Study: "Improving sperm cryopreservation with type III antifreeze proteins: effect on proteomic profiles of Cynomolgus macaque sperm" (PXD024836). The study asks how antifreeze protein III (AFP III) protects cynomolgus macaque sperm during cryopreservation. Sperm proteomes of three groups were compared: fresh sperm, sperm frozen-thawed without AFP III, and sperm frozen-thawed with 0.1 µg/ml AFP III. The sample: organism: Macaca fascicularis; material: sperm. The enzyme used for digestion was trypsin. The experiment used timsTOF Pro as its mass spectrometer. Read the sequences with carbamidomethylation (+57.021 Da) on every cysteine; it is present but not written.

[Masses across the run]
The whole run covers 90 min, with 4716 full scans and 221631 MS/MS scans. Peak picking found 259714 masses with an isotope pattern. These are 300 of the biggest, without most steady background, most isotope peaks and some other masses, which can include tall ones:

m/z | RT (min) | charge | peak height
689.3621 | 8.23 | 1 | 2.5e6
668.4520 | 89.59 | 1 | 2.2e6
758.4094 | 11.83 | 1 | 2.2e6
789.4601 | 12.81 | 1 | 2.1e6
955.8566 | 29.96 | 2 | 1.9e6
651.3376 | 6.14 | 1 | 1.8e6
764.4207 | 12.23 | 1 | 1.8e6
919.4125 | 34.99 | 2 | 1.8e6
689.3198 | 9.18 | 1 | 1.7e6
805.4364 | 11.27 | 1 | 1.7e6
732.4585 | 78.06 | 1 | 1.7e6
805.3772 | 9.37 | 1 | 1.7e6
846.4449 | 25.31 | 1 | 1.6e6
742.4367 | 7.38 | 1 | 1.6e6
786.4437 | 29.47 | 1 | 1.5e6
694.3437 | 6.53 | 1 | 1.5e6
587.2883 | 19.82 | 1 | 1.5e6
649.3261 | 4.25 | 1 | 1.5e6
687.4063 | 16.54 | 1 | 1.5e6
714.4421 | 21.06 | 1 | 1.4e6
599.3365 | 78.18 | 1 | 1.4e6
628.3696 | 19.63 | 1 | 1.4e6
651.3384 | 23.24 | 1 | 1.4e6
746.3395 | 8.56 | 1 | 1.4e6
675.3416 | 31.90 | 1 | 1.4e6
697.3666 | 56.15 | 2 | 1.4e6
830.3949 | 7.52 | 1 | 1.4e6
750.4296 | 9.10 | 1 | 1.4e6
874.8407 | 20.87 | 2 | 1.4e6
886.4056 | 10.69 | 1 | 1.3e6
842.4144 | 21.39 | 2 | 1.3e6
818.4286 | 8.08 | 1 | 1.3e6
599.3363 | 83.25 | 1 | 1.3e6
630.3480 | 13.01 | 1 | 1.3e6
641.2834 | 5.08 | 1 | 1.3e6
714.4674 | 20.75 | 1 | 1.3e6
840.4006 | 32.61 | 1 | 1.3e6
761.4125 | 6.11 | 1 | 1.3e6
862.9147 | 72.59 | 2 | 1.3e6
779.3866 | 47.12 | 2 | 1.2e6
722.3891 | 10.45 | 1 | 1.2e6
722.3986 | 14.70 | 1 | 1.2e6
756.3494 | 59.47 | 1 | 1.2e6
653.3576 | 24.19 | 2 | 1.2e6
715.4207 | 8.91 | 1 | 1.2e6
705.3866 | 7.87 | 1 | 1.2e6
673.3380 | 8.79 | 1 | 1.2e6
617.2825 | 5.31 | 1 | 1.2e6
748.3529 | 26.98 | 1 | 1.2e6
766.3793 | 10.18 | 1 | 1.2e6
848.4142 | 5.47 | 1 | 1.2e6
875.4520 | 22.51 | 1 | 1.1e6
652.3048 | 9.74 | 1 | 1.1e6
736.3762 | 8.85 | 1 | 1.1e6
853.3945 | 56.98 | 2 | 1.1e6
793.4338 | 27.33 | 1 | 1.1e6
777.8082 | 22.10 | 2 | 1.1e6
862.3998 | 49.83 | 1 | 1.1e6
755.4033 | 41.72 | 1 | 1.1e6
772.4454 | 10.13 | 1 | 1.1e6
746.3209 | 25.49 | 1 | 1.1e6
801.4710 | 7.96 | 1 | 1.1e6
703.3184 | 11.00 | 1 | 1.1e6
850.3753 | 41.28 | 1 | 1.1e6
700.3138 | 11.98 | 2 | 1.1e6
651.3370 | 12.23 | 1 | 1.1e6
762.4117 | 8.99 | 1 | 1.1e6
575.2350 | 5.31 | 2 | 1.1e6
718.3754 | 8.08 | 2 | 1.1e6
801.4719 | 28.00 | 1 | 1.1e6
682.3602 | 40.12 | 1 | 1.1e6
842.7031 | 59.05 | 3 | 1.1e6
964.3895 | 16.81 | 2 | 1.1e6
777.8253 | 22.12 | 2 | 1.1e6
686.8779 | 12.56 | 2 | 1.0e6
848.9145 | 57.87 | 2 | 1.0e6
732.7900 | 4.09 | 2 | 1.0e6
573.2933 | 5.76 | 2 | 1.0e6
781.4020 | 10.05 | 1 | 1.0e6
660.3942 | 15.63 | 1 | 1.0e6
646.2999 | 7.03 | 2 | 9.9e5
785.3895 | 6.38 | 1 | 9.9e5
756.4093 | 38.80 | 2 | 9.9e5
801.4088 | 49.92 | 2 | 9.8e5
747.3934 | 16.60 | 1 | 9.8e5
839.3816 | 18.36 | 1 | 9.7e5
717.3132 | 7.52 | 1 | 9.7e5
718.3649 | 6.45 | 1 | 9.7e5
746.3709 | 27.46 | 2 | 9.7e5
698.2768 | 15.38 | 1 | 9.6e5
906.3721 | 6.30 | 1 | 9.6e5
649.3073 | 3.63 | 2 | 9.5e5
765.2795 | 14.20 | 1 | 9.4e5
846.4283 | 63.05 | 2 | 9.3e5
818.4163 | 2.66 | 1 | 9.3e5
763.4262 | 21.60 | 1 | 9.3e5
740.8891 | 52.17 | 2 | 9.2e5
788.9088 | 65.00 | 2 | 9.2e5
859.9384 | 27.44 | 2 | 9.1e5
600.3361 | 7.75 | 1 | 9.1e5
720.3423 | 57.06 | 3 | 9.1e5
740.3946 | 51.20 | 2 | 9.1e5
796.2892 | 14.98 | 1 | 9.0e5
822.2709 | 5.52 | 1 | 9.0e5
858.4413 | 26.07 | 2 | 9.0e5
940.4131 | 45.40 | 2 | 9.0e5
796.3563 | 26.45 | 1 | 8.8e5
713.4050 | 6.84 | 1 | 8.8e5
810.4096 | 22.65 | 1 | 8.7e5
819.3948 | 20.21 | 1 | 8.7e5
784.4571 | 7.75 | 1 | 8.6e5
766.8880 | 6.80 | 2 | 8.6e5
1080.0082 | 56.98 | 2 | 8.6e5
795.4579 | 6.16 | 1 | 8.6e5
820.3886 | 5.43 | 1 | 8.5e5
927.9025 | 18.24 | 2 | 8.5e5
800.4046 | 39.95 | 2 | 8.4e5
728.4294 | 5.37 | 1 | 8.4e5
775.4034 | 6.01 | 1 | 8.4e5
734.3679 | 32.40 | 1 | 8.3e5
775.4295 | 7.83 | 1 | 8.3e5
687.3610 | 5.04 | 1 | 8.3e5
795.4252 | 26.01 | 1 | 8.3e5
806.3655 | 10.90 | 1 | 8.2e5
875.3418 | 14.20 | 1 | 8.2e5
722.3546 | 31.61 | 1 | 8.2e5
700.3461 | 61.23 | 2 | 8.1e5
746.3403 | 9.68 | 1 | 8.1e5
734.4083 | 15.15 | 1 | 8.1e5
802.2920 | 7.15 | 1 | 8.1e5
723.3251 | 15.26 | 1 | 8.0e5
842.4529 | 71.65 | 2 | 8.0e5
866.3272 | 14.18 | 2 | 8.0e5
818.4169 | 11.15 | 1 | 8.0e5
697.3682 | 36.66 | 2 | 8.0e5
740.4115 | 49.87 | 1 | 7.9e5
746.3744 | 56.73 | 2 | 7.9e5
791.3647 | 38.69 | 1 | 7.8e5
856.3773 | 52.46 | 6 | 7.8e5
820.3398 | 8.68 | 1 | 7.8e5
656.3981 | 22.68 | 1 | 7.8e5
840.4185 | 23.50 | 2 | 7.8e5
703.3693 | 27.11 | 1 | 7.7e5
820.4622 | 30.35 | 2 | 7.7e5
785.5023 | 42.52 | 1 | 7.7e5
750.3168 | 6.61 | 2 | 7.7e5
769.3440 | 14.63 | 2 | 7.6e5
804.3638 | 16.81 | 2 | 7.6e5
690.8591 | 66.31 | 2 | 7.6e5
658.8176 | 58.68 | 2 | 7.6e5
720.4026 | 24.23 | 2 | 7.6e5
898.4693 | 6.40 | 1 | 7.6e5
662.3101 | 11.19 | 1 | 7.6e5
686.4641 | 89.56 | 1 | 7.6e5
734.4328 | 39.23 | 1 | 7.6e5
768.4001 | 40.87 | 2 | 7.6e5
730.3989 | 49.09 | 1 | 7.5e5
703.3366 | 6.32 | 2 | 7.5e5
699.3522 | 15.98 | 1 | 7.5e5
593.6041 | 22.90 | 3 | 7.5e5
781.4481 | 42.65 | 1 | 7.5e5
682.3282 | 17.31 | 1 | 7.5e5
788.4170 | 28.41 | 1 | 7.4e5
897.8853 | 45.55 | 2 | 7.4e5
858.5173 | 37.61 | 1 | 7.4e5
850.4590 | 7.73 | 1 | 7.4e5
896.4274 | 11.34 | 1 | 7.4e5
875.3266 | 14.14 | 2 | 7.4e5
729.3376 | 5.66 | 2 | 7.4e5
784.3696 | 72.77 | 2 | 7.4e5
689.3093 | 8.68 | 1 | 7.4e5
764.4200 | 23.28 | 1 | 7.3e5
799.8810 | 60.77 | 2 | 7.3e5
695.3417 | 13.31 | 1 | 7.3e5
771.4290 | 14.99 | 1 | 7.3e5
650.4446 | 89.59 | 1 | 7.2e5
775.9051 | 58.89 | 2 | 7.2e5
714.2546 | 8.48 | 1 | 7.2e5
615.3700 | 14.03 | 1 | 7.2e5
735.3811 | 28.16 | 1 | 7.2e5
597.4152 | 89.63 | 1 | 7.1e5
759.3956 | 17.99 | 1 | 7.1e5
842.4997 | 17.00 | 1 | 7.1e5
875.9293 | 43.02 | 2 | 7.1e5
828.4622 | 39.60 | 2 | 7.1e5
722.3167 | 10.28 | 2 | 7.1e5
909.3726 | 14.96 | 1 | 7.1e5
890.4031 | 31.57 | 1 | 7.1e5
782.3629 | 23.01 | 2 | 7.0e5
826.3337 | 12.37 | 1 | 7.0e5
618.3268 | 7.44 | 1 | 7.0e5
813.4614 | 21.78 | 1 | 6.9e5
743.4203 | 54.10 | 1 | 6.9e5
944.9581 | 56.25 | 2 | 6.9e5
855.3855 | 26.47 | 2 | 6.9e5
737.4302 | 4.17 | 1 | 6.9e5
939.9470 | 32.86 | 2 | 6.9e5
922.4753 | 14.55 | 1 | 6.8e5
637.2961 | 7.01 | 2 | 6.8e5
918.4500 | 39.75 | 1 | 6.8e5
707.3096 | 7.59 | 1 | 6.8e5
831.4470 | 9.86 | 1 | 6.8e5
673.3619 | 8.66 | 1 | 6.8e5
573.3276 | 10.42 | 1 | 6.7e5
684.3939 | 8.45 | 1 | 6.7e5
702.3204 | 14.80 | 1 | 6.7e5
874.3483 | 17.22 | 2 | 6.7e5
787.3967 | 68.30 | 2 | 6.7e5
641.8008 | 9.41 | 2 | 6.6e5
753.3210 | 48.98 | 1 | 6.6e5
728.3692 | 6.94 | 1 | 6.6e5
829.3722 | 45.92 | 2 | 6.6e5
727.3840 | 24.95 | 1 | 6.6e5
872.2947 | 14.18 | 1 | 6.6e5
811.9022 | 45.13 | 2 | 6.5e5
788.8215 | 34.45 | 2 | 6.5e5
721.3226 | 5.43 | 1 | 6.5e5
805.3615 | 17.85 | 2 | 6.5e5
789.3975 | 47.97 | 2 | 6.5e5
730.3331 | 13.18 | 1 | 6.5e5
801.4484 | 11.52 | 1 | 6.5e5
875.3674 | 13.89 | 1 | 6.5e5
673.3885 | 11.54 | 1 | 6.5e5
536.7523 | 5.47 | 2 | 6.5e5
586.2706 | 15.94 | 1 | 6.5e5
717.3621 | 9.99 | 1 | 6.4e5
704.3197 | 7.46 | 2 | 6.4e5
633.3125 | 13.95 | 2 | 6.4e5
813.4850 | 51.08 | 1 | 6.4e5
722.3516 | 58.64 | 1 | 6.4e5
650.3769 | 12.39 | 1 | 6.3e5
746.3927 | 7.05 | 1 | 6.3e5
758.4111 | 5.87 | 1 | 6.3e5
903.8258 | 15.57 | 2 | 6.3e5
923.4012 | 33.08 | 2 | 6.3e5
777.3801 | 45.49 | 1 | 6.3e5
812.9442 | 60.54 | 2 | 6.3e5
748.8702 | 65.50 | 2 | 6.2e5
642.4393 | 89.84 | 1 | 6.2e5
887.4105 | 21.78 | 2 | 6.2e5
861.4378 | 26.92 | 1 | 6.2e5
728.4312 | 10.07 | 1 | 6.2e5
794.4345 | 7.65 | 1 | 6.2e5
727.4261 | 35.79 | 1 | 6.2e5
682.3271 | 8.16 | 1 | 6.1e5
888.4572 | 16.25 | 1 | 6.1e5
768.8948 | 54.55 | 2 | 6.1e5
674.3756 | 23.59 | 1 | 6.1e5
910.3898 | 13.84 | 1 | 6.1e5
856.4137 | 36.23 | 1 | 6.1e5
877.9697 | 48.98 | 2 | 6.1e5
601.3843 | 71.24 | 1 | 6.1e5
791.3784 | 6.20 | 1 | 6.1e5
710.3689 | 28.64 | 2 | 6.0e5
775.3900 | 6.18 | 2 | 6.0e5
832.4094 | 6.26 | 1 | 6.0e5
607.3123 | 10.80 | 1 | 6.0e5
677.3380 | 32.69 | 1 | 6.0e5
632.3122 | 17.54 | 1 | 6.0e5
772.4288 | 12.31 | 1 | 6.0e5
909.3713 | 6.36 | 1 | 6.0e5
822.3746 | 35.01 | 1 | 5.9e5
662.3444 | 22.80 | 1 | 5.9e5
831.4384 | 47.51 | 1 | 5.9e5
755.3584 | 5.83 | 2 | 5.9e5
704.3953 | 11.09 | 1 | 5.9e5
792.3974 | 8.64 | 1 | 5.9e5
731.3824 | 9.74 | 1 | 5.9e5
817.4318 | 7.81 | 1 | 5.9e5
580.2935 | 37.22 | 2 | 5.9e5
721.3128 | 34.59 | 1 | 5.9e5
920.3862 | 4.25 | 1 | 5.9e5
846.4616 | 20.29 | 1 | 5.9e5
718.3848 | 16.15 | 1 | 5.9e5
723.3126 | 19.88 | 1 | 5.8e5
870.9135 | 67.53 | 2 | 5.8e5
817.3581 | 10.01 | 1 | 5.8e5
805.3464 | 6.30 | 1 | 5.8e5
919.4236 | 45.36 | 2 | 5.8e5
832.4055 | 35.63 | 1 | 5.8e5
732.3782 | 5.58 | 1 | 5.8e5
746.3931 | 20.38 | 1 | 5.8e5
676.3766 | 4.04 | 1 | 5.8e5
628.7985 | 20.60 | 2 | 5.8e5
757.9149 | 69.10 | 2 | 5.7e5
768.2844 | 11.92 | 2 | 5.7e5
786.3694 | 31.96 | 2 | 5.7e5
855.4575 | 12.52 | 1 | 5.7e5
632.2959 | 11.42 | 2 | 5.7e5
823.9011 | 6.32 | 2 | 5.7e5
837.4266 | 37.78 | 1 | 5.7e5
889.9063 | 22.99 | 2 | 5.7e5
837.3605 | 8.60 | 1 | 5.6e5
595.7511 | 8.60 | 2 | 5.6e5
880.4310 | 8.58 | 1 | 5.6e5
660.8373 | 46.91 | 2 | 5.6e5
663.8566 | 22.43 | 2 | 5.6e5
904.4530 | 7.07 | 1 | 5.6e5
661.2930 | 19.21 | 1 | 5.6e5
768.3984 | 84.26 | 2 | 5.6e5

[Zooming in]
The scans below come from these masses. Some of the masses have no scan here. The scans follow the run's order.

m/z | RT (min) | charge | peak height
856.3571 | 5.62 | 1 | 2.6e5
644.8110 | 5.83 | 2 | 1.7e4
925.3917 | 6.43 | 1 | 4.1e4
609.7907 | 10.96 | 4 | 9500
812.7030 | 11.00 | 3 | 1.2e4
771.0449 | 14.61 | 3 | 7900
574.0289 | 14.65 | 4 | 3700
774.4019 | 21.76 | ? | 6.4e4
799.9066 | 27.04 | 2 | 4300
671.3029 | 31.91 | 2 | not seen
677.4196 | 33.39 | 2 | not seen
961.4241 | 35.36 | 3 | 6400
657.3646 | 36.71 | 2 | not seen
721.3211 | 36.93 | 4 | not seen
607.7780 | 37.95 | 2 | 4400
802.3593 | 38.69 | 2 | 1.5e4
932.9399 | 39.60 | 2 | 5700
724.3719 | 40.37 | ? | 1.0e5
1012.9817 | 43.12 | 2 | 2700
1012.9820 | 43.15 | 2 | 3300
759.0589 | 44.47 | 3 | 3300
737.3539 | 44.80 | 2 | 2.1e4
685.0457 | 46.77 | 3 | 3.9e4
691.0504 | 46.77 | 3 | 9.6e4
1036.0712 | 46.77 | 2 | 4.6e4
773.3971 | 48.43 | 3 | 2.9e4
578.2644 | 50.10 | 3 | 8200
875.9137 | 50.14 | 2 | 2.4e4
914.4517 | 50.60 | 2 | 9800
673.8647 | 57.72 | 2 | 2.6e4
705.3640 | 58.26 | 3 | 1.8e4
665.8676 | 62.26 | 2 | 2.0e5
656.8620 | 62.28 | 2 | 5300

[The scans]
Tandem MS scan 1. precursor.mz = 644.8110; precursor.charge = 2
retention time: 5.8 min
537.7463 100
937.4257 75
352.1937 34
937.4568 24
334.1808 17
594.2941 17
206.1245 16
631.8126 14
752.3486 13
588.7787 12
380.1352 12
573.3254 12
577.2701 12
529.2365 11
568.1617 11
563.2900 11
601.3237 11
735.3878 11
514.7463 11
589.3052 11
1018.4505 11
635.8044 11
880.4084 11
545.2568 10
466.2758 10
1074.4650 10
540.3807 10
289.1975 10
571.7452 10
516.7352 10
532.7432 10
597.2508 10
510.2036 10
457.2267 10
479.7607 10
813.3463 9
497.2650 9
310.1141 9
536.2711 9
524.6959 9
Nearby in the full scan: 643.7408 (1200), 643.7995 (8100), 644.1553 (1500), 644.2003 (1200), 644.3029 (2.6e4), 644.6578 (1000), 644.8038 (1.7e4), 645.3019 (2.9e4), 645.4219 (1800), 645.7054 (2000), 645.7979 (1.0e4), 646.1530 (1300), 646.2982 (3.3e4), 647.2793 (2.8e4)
Annotation: 752.3486: y6, 880.4084: y7, 937.4257: y8, 537.7463: y9^2, 352.1937: b3, 529.2365: y9-NH3^2, 334.1808: b3-H2O, 635.8044: precursor-H2O^2
Candidates:
* TLHGQDTYTPR (near certain)

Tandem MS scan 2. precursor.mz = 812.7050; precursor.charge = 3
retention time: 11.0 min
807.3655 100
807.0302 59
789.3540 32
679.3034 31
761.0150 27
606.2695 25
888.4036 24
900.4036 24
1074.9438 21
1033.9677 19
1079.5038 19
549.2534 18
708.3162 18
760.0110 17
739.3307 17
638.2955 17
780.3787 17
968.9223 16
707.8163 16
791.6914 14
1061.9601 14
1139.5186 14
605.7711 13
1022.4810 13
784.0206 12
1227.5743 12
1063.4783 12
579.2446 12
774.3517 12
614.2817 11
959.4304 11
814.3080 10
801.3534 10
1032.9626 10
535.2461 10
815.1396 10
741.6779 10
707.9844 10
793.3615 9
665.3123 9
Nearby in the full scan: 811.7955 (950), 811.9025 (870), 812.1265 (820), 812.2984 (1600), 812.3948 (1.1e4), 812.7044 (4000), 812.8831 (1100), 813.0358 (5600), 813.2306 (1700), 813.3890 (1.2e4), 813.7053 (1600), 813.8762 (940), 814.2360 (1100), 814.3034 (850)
Annotation: 780.3787: y6, 1022.4810: y8, 1079.5038: y9, 739.3307: y12^2, 900.4036: y15^2, 968.9223: y16^2, 1032.9626: y17^2, 1139.5186: y20^2, 760.0110: y20^3, 774.3517: b8, 888.4036: b9, 959.4304: b10, 605.7711: b12^2, 679.3034: b13^2, 707.8163: b14^2, 1074.9438: b20^2, 807.0302: precursor-NH3^3, 708.3162: b14^2 M+1, 807.3655: precursor-NH3^3 M+1
Candidates:
* ASGVGQHHNAHNFGNQSFEELR (near certain)

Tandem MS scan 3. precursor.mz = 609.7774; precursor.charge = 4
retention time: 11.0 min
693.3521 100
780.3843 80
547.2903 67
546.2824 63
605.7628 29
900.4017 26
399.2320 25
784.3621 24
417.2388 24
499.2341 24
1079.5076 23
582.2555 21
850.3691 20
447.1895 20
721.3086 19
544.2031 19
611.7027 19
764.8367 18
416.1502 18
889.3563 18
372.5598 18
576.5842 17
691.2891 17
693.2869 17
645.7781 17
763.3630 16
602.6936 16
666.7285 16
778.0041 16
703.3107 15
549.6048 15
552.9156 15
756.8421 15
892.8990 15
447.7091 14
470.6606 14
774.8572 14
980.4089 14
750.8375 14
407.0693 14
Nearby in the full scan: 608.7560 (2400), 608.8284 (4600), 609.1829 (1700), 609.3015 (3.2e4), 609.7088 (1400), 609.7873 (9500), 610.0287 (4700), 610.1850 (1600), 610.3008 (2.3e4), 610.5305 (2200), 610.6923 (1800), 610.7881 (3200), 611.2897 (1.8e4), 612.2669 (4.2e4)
The same neutral mass as scan 2, at another charge and at about the same time. Recurring here: that scan's b12^2, y6, y9 and y15^2.
Annotation: 417.2388: y3, 546.2824: y4, 693.3521: y5, 780.3843: y6, 1079.5076: y9, 774.8572: y13^2, 900.4017: y15^2, 605.7628: b12^2, 764.8367: b15^2, 552.9156: b16^3, 399.2320: y3-H2O, 763.3630: y6-NH3
Candidates:
* ASGVGQHHNAHNFGNQSFEELR (very likely)

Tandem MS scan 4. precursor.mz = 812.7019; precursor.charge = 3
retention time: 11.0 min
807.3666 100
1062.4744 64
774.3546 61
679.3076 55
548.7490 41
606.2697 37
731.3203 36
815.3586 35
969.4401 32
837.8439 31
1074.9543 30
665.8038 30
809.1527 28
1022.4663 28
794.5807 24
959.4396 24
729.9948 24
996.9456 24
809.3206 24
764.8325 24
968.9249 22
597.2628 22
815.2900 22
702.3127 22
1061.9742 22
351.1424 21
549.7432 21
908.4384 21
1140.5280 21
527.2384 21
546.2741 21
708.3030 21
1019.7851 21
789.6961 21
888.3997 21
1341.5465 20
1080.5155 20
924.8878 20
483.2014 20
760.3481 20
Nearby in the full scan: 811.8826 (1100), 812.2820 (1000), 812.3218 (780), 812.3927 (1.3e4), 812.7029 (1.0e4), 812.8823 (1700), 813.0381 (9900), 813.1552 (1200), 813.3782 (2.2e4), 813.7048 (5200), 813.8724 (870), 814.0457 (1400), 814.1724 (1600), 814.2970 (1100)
Same precursor as scan 2 and at about the same time. Shared peaks include that scan's b8, b9, b10, b13^2, b20^2, y8 and y16^2.
Annotation: 546.2741: y4, 908.4384: y7, 1022.4663: y8, 968.9249: y16^2, 774.3546: b8, 888.3997: b9, 959.4396: b10, 548.7490: b11^2, 679.3076: b13^2, 764.8325: b15^2, 1074.9543: b20^2, 1062.4744: y9-NH3, 597.2628: b12-NH3^2
Candidates:
* ASGVGQHHNAHNFGNQSFEELR (very likely)

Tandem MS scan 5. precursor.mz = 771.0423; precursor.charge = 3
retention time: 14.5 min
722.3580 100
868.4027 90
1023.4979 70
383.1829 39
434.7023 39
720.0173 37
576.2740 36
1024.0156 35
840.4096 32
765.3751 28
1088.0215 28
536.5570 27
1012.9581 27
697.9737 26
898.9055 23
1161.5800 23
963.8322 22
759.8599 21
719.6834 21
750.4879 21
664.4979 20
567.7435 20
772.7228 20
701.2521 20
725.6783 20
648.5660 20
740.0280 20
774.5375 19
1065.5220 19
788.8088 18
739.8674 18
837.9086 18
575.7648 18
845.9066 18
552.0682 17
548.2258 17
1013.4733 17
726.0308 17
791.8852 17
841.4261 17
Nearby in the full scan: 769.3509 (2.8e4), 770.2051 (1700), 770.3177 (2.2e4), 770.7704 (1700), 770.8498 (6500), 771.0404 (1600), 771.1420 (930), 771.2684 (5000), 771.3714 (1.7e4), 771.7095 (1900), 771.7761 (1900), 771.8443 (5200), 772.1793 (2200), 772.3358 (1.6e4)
Annotation: 1161.5800: y10, 722.3580: y13^2, 1023.4979: y18^2, 868.4027: b7, 845.9066: y15-H2O^2, 765.3751: precursor-NH3^3
Candidates:
* HQSLHQHPQGPQFGSEVELR (toss-up)

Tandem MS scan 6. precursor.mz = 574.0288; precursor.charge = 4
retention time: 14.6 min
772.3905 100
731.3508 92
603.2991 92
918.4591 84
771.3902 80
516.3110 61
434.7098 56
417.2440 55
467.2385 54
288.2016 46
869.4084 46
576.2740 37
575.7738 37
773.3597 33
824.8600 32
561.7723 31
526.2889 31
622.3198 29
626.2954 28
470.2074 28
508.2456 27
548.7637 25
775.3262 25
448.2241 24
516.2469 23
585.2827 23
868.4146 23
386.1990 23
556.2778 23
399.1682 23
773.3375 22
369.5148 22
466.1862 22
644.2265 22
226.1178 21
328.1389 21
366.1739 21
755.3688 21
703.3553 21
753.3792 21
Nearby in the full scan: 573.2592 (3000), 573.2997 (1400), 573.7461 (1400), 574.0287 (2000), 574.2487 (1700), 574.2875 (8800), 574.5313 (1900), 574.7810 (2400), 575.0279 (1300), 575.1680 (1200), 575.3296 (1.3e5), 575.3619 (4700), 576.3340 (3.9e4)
Annotation: 288.2016: y2, 417.2440: y3, 516.3110: y4, 771.3902: y7, 386.1990: y7^2, 918.4591: y8, 603.2991: b5, 731.3508: b6, 366.1739: b6^2, 868.4146: b7, 434.7098: b7^2, 575.7738: b10^2, 508.2456: b13^3, 626.2954: b17^3, 753.3792: y7-H2O, 773.3597: y14-NH3^2, 448.2241: b4-H2O, 585.2827: b5-H2O, 703.3553: a6, 226.1178: int. PQ, 576.2740: b10^2 M+1
Candidates:
* HQSLHQHPQGPQFGS(-h2o)EVELR (long shot)
* HQSLHQHPQGPQFGSE(-h2o)VELR (long shot)

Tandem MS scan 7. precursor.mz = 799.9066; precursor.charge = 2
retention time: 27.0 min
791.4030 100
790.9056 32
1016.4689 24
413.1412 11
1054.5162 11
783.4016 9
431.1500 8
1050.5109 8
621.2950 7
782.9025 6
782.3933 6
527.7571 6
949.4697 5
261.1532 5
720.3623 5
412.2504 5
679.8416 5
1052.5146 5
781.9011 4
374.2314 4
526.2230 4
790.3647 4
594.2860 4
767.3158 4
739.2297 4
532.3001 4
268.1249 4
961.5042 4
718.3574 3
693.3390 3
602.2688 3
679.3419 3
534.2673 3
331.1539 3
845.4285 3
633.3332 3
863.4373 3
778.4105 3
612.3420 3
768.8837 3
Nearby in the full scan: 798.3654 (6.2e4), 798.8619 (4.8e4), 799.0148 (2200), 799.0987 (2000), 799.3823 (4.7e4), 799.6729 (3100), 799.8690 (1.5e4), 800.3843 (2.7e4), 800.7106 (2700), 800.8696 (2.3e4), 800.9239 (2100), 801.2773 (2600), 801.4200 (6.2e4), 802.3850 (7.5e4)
Annotation: 261.1532: y2, 374.2314: y3, 534.2673: y4, 621.2950: y5, 720.3623: y6, 949.4697: y8, 1050.5109: y9, 594.2860: y10^2, 679.3419: y12^2, 412.2504: b4, 778.4105: b7, 633.3332: b6-NH3, 961.5042: b9-NH3, 790.9056: precursor-H2O^2, 791.4030: precursor-NH3^2, 679.8416: y12^2 M+1
Candidates:
* QLGLHTQTVSCLNK (near certain)

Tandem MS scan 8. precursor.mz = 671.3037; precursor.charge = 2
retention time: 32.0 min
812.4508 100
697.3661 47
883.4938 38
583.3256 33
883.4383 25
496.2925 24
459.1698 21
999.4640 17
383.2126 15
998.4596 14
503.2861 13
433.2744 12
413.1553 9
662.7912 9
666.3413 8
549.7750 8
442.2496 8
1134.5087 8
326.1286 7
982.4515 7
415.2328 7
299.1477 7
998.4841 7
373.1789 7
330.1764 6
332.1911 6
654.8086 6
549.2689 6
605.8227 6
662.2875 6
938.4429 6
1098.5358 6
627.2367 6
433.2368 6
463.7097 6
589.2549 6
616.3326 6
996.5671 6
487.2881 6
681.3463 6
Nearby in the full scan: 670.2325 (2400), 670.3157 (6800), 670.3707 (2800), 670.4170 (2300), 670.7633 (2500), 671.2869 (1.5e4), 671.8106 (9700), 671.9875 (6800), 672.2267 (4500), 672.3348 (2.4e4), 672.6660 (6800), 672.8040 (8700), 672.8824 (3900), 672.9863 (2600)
Annotation: 383.2126: y3, 496.2925: y4, 583.3256: y5, 697.3661: y6, 883.4383: y7, 998.4841: y8, 549.2689: y9^2, 459.1698: b4, 326.1286: b3-H2O, 627.2367: b5-H2O, 662.2875: precursor-H2O^2, 662.7912: precursor-NH3^2, 549.7750: y9^2 M+1
Candidates:
* EDVDWNSIAHR (near certain)

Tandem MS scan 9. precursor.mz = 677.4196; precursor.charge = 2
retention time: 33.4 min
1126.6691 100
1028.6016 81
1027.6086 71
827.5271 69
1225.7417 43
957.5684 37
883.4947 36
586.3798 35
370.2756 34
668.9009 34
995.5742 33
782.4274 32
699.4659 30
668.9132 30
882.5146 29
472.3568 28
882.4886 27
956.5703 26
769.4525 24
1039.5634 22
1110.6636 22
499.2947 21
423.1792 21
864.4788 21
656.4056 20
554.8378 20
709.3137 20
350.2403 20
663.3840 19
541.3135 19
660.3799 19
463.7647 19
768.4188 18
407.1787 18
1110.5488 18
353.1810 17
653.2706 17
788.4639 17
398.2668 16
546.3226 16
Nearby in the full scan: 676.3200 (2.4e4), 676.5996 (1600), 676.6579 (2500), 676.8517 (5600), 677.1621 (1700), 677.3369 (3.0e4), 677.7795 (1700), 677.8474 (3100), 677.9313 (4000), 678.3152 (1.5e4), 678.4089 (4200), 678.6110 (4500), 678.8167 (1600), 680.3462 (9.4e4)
Annotation: 472.3568: y4, 586.3798: y5, 699.4659: y6, 350.2403: y6^2, 827.5271: y7, 956.5703: y8, 1027.6086: y9, 1126.6691: y10, 1225.7417: y11, 398.2668: b4, 882.5146: b8, 995.5742: b9, 554.8378: b10^2, 864.4788: b8-H2O, 546.3226: b10-NH3^2, 370.2756: a4, 668.9132: precursor-NH3^2
Candidates:
* KVVAEQLNLLVK (near certain)

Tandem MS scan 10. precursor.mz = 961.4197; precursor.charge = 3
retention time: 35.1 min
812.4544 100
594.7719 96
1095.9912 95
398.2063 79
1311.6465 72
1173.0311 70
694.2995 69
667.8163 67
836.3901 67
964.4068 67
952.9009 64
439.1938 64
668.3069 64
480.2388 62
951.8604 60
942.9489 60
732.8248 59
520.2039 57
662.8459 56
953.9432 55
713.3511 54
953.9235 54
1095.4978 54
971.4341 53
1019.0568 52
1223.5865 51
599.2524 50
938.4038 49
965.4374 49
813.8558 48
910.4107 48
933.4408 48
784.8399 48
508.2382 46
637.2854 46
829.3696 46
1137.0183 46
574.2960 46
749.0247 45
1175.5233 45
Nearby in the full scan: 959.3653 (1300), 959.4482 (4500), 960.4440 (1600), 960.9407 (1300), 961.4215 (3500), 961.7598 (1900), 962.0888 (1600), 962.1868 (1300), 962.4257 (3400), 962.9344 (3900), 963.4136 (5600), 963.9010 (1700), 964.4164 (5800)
Annotation: 1095.9912: y26^2, 971.4341: b23^2, 1175.5233: b14-H2O
Candidates:
* TGFGSGGQSSGGRGSYGGRGGGGGGGSSYGSGGR (long shot)
* GPN(-nh3)GASAGVAAQHSQCFAAWYGHCPGLK (long shot)

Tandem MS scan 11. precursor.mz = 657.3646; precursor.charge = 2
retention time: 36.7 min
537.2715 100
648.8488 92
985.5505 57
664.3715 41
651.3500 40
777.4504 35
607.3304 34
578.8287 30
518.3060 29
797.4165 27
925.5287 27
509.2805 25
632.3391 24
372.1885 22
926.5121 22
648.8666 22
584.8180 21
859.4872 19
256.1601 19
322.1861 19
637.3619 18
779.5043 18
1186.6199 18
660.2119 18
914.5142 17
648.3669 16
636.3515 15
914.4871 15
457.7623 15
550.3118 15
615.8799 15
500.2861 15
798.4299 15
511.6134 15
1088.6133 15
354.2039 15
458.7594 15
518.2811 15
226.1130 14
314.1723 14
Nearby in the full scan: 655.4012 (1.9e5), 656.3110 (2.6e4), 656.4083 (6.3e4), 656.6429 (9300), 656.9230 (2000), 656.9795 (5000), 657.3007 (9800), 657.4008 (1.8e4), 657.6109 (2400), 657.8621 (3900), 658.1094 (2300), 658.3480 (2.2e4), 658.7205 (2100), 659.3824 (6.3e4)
Annotation: 664.3715: y5, 777.4504: y6, 914.5142: y7, 457.7623: y7^2, 985.5505: y8, 537.2715: b6, 797.4165: b8, 925.5287: b9, 372.1885: y3-NH3, 500.2861: y4-NH3, 632.3391: b7-H2O, 518.2811: b10-H2O^2, 509.2805: a6, 648.3669: precursor-H2O^2, 648.8488: precursor-NH3^2, 322.1861: int. IAH, 648.8666: precursor-H2O^2 M+1
Candidates:
* TGGIAHLFKQNK (near certain)

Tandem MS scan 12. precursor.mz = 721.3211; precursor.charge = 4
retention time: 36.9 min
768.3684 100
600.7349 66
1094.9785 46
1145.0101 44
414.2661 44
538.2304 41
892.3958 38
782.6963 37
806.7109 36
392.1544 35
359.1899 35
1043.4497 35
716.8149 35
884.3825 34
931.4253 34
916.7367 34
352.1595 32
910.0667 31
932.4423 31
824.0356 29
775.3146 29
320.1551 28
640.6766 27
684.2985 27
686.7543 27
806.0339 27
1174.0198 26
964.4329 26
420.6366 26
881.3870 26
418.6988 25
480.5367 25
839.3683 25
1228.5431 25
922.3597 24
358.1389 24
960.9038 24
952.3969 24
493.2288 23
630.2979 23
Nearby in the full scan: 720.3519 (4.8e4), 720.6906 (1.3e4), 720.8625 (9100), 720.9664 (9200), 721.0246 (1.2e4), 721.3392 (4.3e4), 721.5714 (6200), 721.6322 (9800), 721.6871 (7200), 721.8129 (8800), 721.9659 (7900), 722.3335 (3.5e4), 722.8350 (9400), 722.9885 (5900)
Annotation: 414.2661: y4, 768.3684: y7, 931.4253: y8, 630.2979: y11^2, 1094.9785: y19^2, 806.0339: y22^3, 910.0667: y26^3, 964.4329: b12, 839.3683: y14-NH3^2, 716.8149: precursor-H2O^4
Candidates:
* GPN(-nh3)GASAGVAAQHSQCFAAWYGHCPGLK (long shot)

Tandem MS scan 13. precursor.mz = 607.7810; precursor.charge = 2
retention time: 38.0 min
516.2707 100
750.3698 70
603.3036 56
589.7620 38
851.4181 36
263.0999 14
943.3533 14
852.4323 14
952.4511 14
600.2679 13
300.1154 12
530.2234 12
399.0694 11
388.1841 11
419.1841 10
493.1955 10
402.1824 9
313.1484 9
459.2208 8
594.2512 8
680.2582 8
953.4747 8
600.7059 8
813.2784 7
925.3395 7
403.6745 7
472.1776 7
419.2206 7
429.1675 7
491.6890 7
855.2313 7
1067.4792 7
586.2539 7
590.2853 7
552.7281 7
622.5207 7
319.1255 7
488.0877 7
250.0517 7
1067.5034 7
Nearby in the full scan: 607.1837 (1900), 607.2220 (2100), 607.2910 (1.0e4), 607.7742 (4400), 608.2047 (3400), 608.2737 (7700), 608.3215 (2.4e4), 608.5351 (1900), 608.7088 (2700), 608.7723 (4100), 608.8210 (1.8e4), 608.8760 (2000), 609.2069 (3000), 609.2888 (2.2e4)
Annotation: 419.2206: y4, 516.2707: y5, 603.3036: y6, 750.3698: y7, 851.4181: y8, 263.0999: b2, 594.2512: b5-H2O, 313.1484: int. PNT
Candidates:
* FDTTFSPNTGK (near certain)

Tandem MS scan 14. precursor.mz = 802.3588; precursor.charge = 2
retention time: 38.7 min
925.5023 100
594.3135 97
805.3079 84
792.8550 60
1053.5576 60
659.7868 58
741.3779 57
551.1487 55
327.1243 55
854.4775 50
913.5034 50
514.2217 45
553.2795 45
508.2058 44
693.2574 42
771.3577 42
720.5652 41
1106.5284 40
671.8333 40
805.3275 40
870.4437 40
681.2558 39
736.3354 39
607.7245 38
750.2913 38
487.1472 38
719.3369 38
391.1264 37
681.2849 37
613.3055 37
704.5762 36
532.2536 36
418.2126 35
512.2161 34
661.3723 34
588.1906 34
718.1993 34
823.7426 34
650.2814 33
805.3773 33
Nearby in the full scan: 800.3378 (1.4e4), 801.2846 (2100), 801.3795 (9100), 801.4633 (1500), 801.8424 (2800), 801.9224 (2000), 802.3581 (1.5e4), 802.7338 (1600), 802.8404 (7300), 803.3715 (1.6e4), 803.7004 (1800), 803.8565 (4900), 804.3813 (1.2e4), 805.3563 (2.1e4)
Annotation: 594.3135: y5, 741.3779: y6, 854.4775: y7, 925.5023: y8, 1053.5576: y9, 391.1264: b3, 551.1487: b4, 736.3354: y12-NH3^2, 327.1243: b3-CH4SO
Candidates:
* DM(ox)QCQALFGYQVK (very likely)

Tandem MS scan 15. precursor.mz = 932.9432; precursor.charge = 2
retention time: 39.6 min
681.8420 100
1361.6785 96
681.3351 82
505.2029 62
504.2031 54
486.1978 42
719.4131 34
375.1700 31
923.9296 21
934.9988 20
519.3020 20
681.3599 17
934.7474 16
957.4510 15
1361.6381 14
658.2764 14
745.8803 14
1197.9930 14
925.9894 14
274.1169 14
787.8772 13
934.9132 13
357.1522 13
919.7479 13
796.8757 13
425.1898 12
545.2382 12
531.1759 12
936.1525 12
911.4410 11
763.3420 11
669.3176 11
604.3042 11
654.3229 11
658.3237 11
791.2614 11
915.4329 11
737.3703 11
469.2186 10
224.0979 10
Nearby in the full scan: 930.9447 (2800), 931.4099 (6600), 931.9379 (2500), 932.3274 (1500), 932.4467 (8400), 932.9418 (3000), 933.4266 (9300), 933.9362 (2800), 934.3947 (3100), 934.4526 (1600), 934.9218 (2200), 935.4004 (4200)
Annotation: 519.3020: y5, 719.4131: y7, 604.3042: y13^2, 1361.6785: y15, 681.3599: y15^2, 745.8803: y16^2, 274.1169: b2, 375.1700: b3, 504.2031: b4, 658.2764: b6, 737.3703: y16-NH3^2, 787.8772: y17-NH3^2, 357.1522: b3-H2O, 486.1978: b4-H2O, 923.9296: precursor-H2O^2
Candidates:
* CLTEPGSGSDAASLLTSAK (toss-up)

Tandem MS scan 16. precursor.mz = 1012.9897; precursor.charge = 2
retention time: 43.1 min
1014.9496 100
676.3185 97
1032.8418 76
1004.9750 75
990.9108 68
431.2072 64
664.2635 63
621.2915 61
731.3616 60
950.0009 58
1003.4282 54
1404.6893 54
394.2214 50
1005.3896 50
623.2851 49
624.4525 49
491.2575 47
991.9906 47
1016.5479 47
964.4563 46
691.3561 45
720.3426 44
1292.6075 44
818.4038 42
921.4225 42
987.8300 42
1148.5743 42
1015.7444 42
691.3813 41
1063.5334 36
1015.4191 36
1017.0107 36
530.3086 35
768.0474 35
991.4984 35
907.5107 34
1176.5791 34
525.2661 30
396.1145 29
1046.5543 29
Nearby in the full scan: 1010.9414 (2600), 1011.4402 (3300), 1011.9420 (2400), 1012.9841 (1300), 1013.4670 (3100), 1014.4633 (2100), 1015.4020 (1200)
Annotation: nothing assigned
Candidates: no peptide assigned

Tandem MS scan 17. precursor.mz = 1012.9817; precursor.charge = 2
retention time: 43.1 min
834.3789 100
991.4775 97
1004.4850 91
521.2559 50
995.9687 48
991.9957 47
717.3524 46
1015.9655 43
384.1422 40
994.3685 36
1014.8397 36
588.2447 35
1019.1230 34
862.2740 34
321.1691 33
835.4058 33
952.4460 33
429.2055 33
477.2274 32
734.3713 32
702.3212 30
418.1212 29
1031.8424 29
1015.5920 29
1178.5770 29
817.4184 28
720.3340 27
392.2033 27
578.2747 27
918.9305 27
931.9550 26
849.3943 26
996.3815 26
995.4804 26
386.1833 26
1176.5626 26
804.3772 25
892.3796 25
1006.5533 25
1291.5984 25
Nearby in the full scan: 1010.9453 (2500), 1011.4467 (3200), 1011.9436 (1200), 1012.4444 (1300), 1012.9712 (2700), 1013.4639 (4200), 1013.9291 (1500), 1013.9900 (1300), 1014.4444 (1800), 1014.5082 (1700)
Annotation: nothing assigned
Candidates: unknown

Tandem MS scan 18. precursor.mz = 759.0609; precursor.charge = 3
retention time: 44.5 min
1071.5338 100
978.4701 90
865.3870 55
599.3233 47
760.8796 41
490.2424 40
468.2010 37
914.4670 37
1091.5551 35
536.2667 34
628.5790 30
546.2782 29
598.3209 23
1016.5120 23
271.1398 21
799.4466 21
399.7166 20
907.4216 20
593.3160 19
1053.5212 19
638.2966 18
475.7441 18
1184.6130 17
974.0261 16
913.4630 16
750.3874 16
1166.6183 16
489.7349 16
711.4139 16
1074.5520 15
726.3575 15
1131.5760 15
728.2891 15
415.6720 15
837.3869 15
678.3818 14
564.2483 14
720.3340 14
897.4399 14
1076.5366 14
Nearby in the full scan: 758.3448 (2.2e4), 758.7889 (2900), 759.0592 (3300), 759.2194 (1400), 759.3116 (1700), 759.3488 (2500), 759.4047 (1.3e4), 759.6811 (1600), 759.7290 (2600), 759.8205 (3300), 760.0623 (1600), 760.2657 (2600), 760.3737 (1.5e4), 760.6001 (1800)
Annotation: 598.3209: y5, 711.4139: y6, 399.7166: y7^2, 913.4630: y8, 1071.5338: y10, 536.2667: y10^2, 1184.6130: y11, 468.2010: b4, 865.3870: b8, 978.4701: b9, 489.7349: b9^2, 1091.5551: b10, 546.2782: b10^2, 1053.5212: y10-H2O, 1166.6183: y11-H2O
Candidates:
* AMQHPATQILIGTDSISNLHK (very likely)

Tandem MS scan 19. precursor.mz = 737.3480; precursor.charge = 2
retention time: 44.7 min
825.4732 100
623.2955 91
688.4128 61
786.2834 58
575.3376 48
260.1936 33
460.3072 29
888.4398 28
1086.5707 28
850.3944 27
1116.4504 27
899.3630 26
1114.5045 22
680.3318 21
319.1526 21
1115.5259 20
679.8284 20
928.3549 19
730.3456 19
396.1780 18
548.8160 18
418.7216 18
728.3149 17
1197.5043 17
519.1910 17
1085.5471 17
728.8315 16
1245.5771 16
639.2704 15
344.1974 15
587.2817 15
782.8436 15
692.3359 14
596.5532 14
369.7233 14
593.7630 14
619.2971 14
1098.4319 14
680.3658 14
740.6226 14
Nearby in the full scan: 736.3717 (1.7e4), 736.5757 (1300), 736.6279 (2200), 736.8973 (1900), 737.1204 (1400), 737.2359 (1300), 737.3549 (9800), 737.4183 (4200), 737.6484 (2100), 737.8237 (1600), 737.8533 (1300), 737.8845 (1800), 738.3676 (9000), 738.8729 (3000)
Annotation: 260.1936: y2, 460.3072: y4, 575.3376: y5, 688.4128: y6, 825.4732: y7, 1085.5471: y9, 1245.5771: y10, 623.2955: y10^2, 679.8284: y11^2, 786.2834: b6, 899.3630: b7, 728.8315: precursor-NH3^2, 680.3318: y11^2 M+1
Candidates:
* DLCEMHIDTVLK (near certain)

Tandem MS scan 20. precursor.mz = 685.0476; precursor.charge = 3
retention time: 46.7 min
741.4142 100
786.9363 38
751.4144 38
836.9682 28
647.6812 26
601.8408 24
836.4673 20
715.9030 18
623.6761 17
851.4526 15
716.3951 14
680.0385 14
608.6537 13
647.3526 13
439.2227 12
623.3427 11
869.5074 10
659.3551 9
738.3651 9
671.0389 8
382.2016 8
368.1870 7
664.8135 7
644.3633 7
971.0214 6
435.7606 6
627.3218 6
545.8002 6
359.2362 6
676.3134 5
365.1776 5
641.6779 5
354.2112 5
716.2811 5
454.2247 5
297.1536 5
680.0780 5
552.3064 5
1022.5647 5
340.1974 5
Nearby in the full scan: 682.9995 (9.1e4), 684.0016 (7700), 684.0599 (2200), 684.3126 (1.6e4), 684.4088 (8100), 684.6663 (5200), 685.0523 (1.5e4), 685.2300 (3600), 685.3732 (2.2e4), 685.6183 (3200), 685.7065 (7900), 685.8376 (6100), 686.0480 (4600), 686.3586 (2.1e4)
Annotation: 359.2362: y3, 644.3633: y6, 741.4142: y7, 869.5074: y8, 601.8408: y11^2, 659.3551: y12^2, 715.9030: y13^2, 751.4144: y14^2, 786.9363: y15^2, 836.4673: y16^2, 623.6761: y18^3, 647.3526: y19^3, 382.2016: b4, 552.3064: b6, 623.3427: b7, 851.4526: b9, 365.1776: b4-NH3, 354.2112: a4, 297.1536: int. S(-h2o)QV, 368.1870: int. AS(-h2o)QV, 454.2247: int. PGVEA, 647.6812: y19^3 M+1, 836.9682: y16^2 M+1
Candidates:
* IAS(-h2o)QVAALDLGYKPGVEAIR (very likely)

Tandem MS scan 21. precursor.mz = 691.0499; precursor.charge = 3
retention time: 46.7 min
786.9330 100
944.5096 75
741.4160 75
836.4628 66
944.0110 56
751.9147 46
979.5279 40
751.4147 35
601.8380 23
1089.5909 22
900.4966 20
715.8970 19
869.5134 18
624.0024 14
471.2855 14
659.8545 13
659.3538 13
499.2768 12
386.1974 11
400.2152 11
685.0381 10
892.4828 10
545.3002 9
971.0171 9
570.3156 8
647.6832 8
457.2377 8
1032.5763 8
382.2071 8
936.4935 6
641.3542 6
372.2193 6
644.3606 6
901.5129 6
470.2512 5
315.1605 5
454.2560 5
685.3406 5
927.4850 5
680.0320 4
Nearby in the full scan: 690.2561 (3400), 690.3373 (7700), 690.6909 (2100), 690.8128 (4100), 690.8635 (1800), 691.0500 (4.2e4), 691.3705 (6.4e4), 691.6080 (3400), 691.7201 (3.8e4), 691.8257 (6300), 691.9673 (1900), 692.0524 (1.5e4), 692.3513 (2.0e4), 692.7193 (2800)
Against scan 20, the neutral mass is about 18.01 Da heavier. Shared peaks include scan 20's y7, y8, y11^2, y12^2, y13^2, y14^2, y15^2 and y16^2. Moved by the same mass: that scan's b4 to 400.2152, b6 to 570.3156, b7 to 641.3542.
Annotation: 644.3606: y6, 741.4160: y7, 869.5134: y8, 1032.5763: y9, 1089.5909: y10, 545.3002: y10^2, 601.8380: y11^2, 659.3538: y12^2, 715.8970: y13^2, 751.4147: y14^2, 786.9330: y15^2, 836.4628: y16^2, 900.4966: y17^2, 944.0110: y18^2, 979.5279: y19^2, 400.2152: b4, 499.2768: b5, 570.3156: b6, 641.3542: b7, 892.4828: b18^2, 971.0171: y19-NH3^2, 382.2071: b4-H2O, 372.2193: a4, 471.2855: a5, 685.0381: precursor-H2O^3, 315.1605: int. SQV, 386.1974: int. ASQV, 659.8545: y12^2 M+1, 751.9147: y14^2 M+1, 944.5096: y18^2 M+1
Candidates:
* IASQVAALDLGYKPGVEAIR (near certain)

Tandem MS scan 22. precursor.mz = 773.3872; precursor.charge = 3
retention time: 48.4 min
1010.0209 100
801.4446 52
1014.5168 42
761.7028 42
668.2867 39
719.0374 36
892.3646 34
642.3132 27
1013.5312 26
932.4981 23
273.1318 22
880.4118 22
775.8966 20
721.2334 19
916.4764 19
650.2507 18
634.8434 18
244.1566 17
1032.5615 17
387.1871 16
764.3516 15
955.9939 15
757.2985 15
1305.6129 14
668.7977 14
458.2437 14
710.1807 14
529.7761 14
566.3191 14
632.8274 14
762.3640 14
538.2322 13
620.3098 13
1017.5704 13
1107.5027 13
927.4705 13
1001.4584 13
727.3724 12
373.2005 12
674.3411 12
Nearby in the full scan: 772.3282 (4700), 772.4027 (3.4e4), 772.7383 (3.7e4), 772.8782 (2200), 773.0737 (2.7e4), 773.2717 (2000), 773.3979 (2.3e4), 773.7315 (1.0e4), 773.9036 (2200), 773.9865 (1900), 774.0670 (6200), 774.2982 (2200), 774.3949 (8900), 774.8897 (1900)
Annotation: 801.4446: y7, 916.4764: y8, 1013.5312: y9, 719.0374: y19^3, 650.2507: b5, 273.1318: a2
Candidates:
* YHGYEELLTAKPDPAFIEPK (toss-up)

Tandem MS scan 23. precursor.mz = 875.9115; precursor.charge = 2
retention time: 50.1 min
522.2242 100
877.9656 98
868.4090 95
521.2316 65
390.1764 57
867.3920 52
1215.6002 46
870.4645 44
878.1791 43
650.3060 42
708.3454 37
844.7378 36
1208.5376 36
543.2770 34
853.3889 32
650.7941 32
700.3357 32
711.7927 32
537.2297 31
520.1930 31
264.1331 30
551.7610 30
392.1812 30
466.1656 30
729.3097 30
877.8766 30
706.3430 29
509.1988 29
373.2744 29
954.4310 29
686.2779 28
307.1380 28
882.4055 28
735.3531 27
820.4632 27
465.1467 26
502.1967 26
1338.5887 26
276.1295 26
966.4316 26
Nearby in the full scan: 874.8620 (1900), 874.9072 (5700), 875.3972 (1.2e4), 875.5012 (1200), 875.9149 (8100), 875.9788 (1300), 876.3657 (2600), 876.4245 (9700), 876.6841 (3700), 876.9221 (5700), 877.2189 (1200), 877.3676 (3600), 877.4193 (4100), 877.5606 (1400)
Annotation: 307.1380: y2, 537.2297: y4, 650.3060: y5, 1208.5376: y9, 543.2770: b5, 706.3430: b6, 853.3889: b7, 954.4310: b8, 520.1930: y4-NH3, 867.3920: precursor-NH3^2
Candidates:
* KIGDEYFTFITECK (very likely)

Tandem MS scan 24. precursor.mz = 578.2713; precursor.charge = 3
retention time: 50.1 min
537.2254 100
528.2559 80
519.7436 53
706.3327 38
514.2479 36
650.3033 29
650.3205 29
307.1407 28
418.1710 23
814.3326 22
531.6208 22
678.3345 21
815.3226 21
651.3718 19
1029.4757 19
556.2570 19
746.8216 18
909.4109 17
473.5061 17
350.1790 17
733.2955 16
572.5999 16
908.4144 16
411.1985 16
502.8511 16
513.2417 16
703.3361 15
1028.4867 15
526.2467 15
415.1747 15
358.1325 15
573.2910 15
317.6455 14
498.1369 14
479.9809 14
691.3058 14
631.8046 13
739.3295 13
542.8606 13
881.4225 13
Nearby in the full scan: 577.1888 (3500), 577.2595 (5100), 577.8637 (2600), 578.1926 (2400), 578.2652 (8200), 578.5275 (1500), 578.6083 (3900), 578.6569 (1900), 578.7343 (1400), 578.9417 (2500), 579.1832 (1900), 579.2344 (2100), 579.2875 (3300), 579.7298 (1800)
Annotation: 307.1407: y2, 537.2254: y4, 650.3205: y5, 514.2479: y8^2, 706.3327: b6, 418.1710: y3-H2O, 526.2467: b5-NH3, 678.3345: a6, 572.5999: precursor-NH3^3
Candidates:
* KIGDEYFT(-h2o)FITECK (long shot)

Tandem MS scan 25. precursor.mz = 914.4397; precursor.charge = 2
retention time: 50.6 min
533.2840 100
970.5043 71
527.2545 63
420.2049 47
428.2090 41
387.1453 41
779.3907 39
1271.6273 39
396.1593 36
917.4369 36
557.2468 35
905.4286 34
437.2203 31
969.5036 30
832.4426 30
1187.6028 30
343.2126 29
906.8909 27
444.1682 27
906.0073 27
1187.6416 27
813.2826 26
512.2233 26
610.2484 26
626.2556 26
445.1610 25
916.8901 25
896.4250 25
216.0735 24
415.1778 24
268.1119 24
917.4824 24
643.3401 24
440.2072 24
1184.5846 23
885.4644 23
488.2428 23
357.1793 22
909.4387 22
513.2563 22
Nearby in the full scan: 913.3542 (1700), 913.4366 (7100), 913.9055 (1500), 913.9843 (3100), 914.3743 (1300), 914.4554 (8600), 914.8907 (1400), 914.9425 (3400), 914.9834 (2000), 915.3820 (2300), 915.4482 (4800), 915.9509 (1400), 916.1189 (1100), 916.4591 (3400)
Annotation: 420.2049: y4, 533.2840: y5, 832.4426: y7, 969.5036: y8, 1184.5846: y10, 1271.6273: y11, 387.1453: b4, 444.1682: b5, 557.2468: b6, 905.4286: precursor-H2O^2, 437.2203: int. HWL
Candidates:
* AEADGLSTNHWLIGTDK (near certain)

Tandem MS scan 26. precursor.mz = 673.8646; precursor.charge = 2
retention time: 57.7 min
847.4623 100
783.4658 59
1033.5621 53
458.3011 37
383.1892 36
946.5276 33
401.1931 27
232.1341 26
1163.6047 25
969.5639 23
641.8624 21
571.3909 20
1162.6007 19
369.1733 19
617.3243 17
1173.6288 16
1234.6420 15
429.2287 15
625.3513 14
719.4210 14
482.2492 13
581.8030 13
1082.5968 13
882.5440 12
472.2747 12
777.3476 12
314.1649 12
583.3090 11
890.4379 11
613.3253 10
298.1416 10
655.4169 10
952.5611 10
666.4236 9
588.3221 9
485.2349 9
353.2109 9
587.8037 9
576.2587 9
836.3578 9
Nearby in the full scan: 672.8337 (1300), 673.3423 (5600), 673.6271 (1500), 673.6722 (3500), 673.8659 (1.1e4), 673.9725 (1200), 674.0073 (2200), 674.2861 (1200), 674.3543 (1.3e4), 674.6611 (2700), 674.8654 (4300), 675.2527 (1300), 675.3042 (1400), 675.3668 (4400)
Annotation: 232.1341: y2, 458.3011: y4, 571.3909: y5, 847.4623: y7, 946.5276: y8, 1033.5621: y9, 1162.6007: y10, 581.8030: y10^2, 617.3243: y11^2, 314.1649: b3, 401.1931: b4, 783.4658: y7-CH4SO, 969.5639: y9-CH4SO, 383.1892: b4-H2O, 482.2492: b5-H2O, 641.8624: precursor-CH4SO^2, 1163.6047: y10 M+1
Candidates:
* IAESVEM(ox)LILGR (near certain)

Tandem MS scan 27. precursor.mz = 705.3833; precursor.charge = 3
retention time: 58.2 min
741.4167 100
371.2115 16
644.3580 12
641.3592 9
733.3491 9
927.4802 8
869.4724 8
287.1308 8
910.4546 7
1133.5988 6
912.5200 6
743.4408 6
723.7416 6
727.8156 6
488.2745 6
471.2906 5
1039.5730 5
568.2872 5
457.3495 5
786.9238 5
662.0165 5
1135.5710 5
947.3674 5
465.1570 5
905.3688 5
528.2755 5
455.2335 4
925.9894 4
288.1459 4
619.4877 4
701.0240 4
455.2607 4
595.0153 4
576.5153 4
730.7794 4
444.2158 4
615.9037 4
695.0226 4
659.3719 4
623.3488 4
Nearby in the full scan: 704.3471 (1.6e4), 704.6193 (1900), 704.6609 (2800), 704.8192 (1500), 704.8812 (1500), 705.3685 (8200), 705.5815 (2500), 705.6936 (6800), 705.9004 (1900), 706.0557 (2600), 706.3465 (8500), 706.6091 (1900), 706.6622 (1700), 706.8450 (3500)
Annotation: 488.2745: y4, 644.3580: y6, 741.4167: y7, 371.2115: y7^2, 912.5200: y8, 623.3488: y11^2, 641.3592: b7, 869.4724: b9, 1039.5730: b11, 287.1308: int. ASQ
Candidates:
* IASQVAALDLGYK(carb)PGVEAIR (toss-up)

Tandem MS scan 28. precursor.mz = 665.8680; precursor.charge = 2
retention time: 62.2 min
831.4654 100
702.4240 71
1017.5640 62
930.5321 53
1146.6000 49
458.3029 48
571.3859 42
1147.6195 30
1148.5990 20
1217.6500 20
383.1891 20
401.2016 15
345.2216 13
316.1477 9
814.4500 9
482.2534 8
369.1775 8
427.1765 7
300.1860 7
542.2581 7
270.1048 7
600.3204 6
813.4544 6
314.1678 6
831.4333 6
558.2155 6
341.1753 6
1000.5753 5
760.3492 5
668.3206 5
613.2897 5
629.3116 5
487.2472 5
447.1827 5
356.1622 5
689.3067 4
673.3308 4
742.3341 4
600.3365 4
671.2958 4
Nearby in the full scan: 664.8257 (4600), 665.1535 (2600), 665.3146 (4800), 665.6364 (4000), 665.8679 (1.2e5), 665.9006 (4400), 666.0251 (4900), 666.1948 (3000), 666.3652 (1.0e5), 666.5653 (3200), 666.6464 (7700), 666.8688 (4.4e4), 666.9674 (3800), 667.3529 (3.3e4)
Compared with scan 26, this peptide measures about 15.99 Da lighter. Shared peaks include that scan's b3, b4, y4 and y5. Moved by the same mass: that scan's y7 to 831.4654, y8 to 930.5321, y9 to 1017.5640, y10 to 1146.6000.
Annotation: 345.2216: y3, 458.3029: y4, 571.3859: y5, 702.4240: y6, 831.4654: y7, 930.5321: y8, 1017.5640: y9, 1146.6000: y10, 1217.6500: y11, 314.1678: b3, 401.2016: b4, 629.3116: b6, 760.3492: b7, 813.4544: y7-H2O, 600.3204: y11-H2O^2, 383.1891: b4-H2O, 482.2534: b5-H2O, 742.3341: b7-H2O, 316.1477: int. ESV, 447.1827: int. SVEM
Candidates:
* IAESVEMLILGR (near certain)

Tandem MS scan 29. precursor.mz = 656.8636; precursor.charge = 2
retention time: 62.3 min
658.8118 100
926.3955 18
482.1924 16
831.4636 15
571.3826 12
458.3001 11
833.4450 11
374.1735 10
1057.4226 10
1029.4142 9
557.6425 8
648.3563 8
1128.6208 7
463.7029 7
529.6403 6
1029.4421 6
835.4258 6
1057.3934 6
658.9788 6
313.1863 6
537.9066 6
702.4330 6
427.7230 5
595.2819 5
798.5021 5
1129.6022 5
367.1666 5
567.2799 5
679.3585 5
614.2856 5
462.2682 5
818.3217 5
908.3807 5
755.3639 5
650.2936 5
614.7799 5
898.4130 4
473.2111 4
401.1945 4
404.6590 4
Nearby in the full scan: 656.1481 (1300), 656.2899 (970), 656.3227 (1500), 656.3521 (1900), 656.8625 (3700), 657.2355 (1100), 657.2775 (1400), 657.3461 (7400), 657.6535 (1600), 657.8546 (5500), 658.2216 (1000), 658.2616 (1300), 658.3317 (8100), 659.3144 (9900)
Annotation: 458.3001: y4, 571.3826: y5, 702.4330: y6, 831.4636: y7, 648.3563: precursor-NH3^2
Candidates:
* IAES(-h2o)VEMLILGR (long shot)
* IAE(-h2o)SVEMLILGR (long shot)

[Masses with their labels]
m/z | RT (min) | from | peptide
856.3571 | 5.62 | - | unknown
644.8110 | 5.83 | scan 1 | TLHGQDTYTPR
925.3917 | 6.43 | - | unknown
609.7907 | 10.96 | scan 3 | ASGVGQHHNAHNFGNQSFEELR
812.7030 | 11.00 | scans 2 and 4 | ASGVGQHHNAHNFGNQSFEELR
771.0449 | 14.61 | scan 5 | HQSLHQHPQGPQFGSEVELR (uncertain)
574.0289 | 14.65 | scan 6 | HQSLHQHPQGPQFGS(-h2o)EVELR (only a guess)
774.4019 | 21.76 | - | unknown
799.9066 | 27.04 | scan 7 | QLGLHTQTVSCLNK
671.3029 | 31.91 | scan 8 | EDVDWNSIAHR
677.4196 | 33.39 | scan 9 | KVVAEQLNLLVK
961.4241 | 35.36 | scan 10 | TGFGSGGQSSGGRGSYGGRGGGGGGGSSYGSGGR (only a guess)
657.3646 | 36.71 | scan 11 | TGGIAHLFKQNK
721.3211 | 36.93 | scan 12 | GPN(-nh3)GASAGVAAQHSQCFAAWYGHCPGLK (only a guess)
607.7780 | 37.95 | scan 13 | FDTTFSPNTGK
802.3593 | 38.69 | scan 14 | DM(ox)QCQALFGYQVK
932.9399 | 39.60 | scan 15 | CLTEPGSGSDAASLLTSAK (uncertain)
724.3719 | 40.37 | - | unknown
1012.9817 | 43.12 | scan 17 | unknown
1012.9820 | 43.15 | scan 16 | unknown
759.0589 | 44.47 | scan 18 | AMQHPATQILIGTDSISNLHK
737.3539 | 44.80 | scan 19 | DLCEMHIDTVLK
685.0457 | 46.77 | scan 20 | IAS(-h2o)QVAALDLGYKPGVEAIR
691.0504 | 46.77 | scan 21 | IASQVAALDLGYKPGVEAIR
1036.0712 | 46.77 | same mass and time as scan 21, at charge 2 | IASQVAALDLGYKPGVEAIR
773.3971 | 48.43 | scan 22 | YHGYEELLTAKPDPAFIEPK (uncertain)
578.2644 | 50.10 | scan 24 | KIGDEYFT(-h2o)FITECK (only a guess)
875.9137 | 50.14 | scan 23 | KIGDEYFTFITECK
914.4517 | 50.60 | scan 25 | AEADGLSTNHWLIGTDK
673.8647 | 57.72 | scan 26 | IAESVEM(ox)LILGR
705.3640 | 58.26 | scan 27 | IASQVAALDLGYK(carb)PGVEAIR (only a guess)
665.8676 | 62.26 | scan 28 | IAESVEMLILGR
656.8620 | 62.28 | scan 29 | IAES(-h2o)VEMLILGR (only a guess)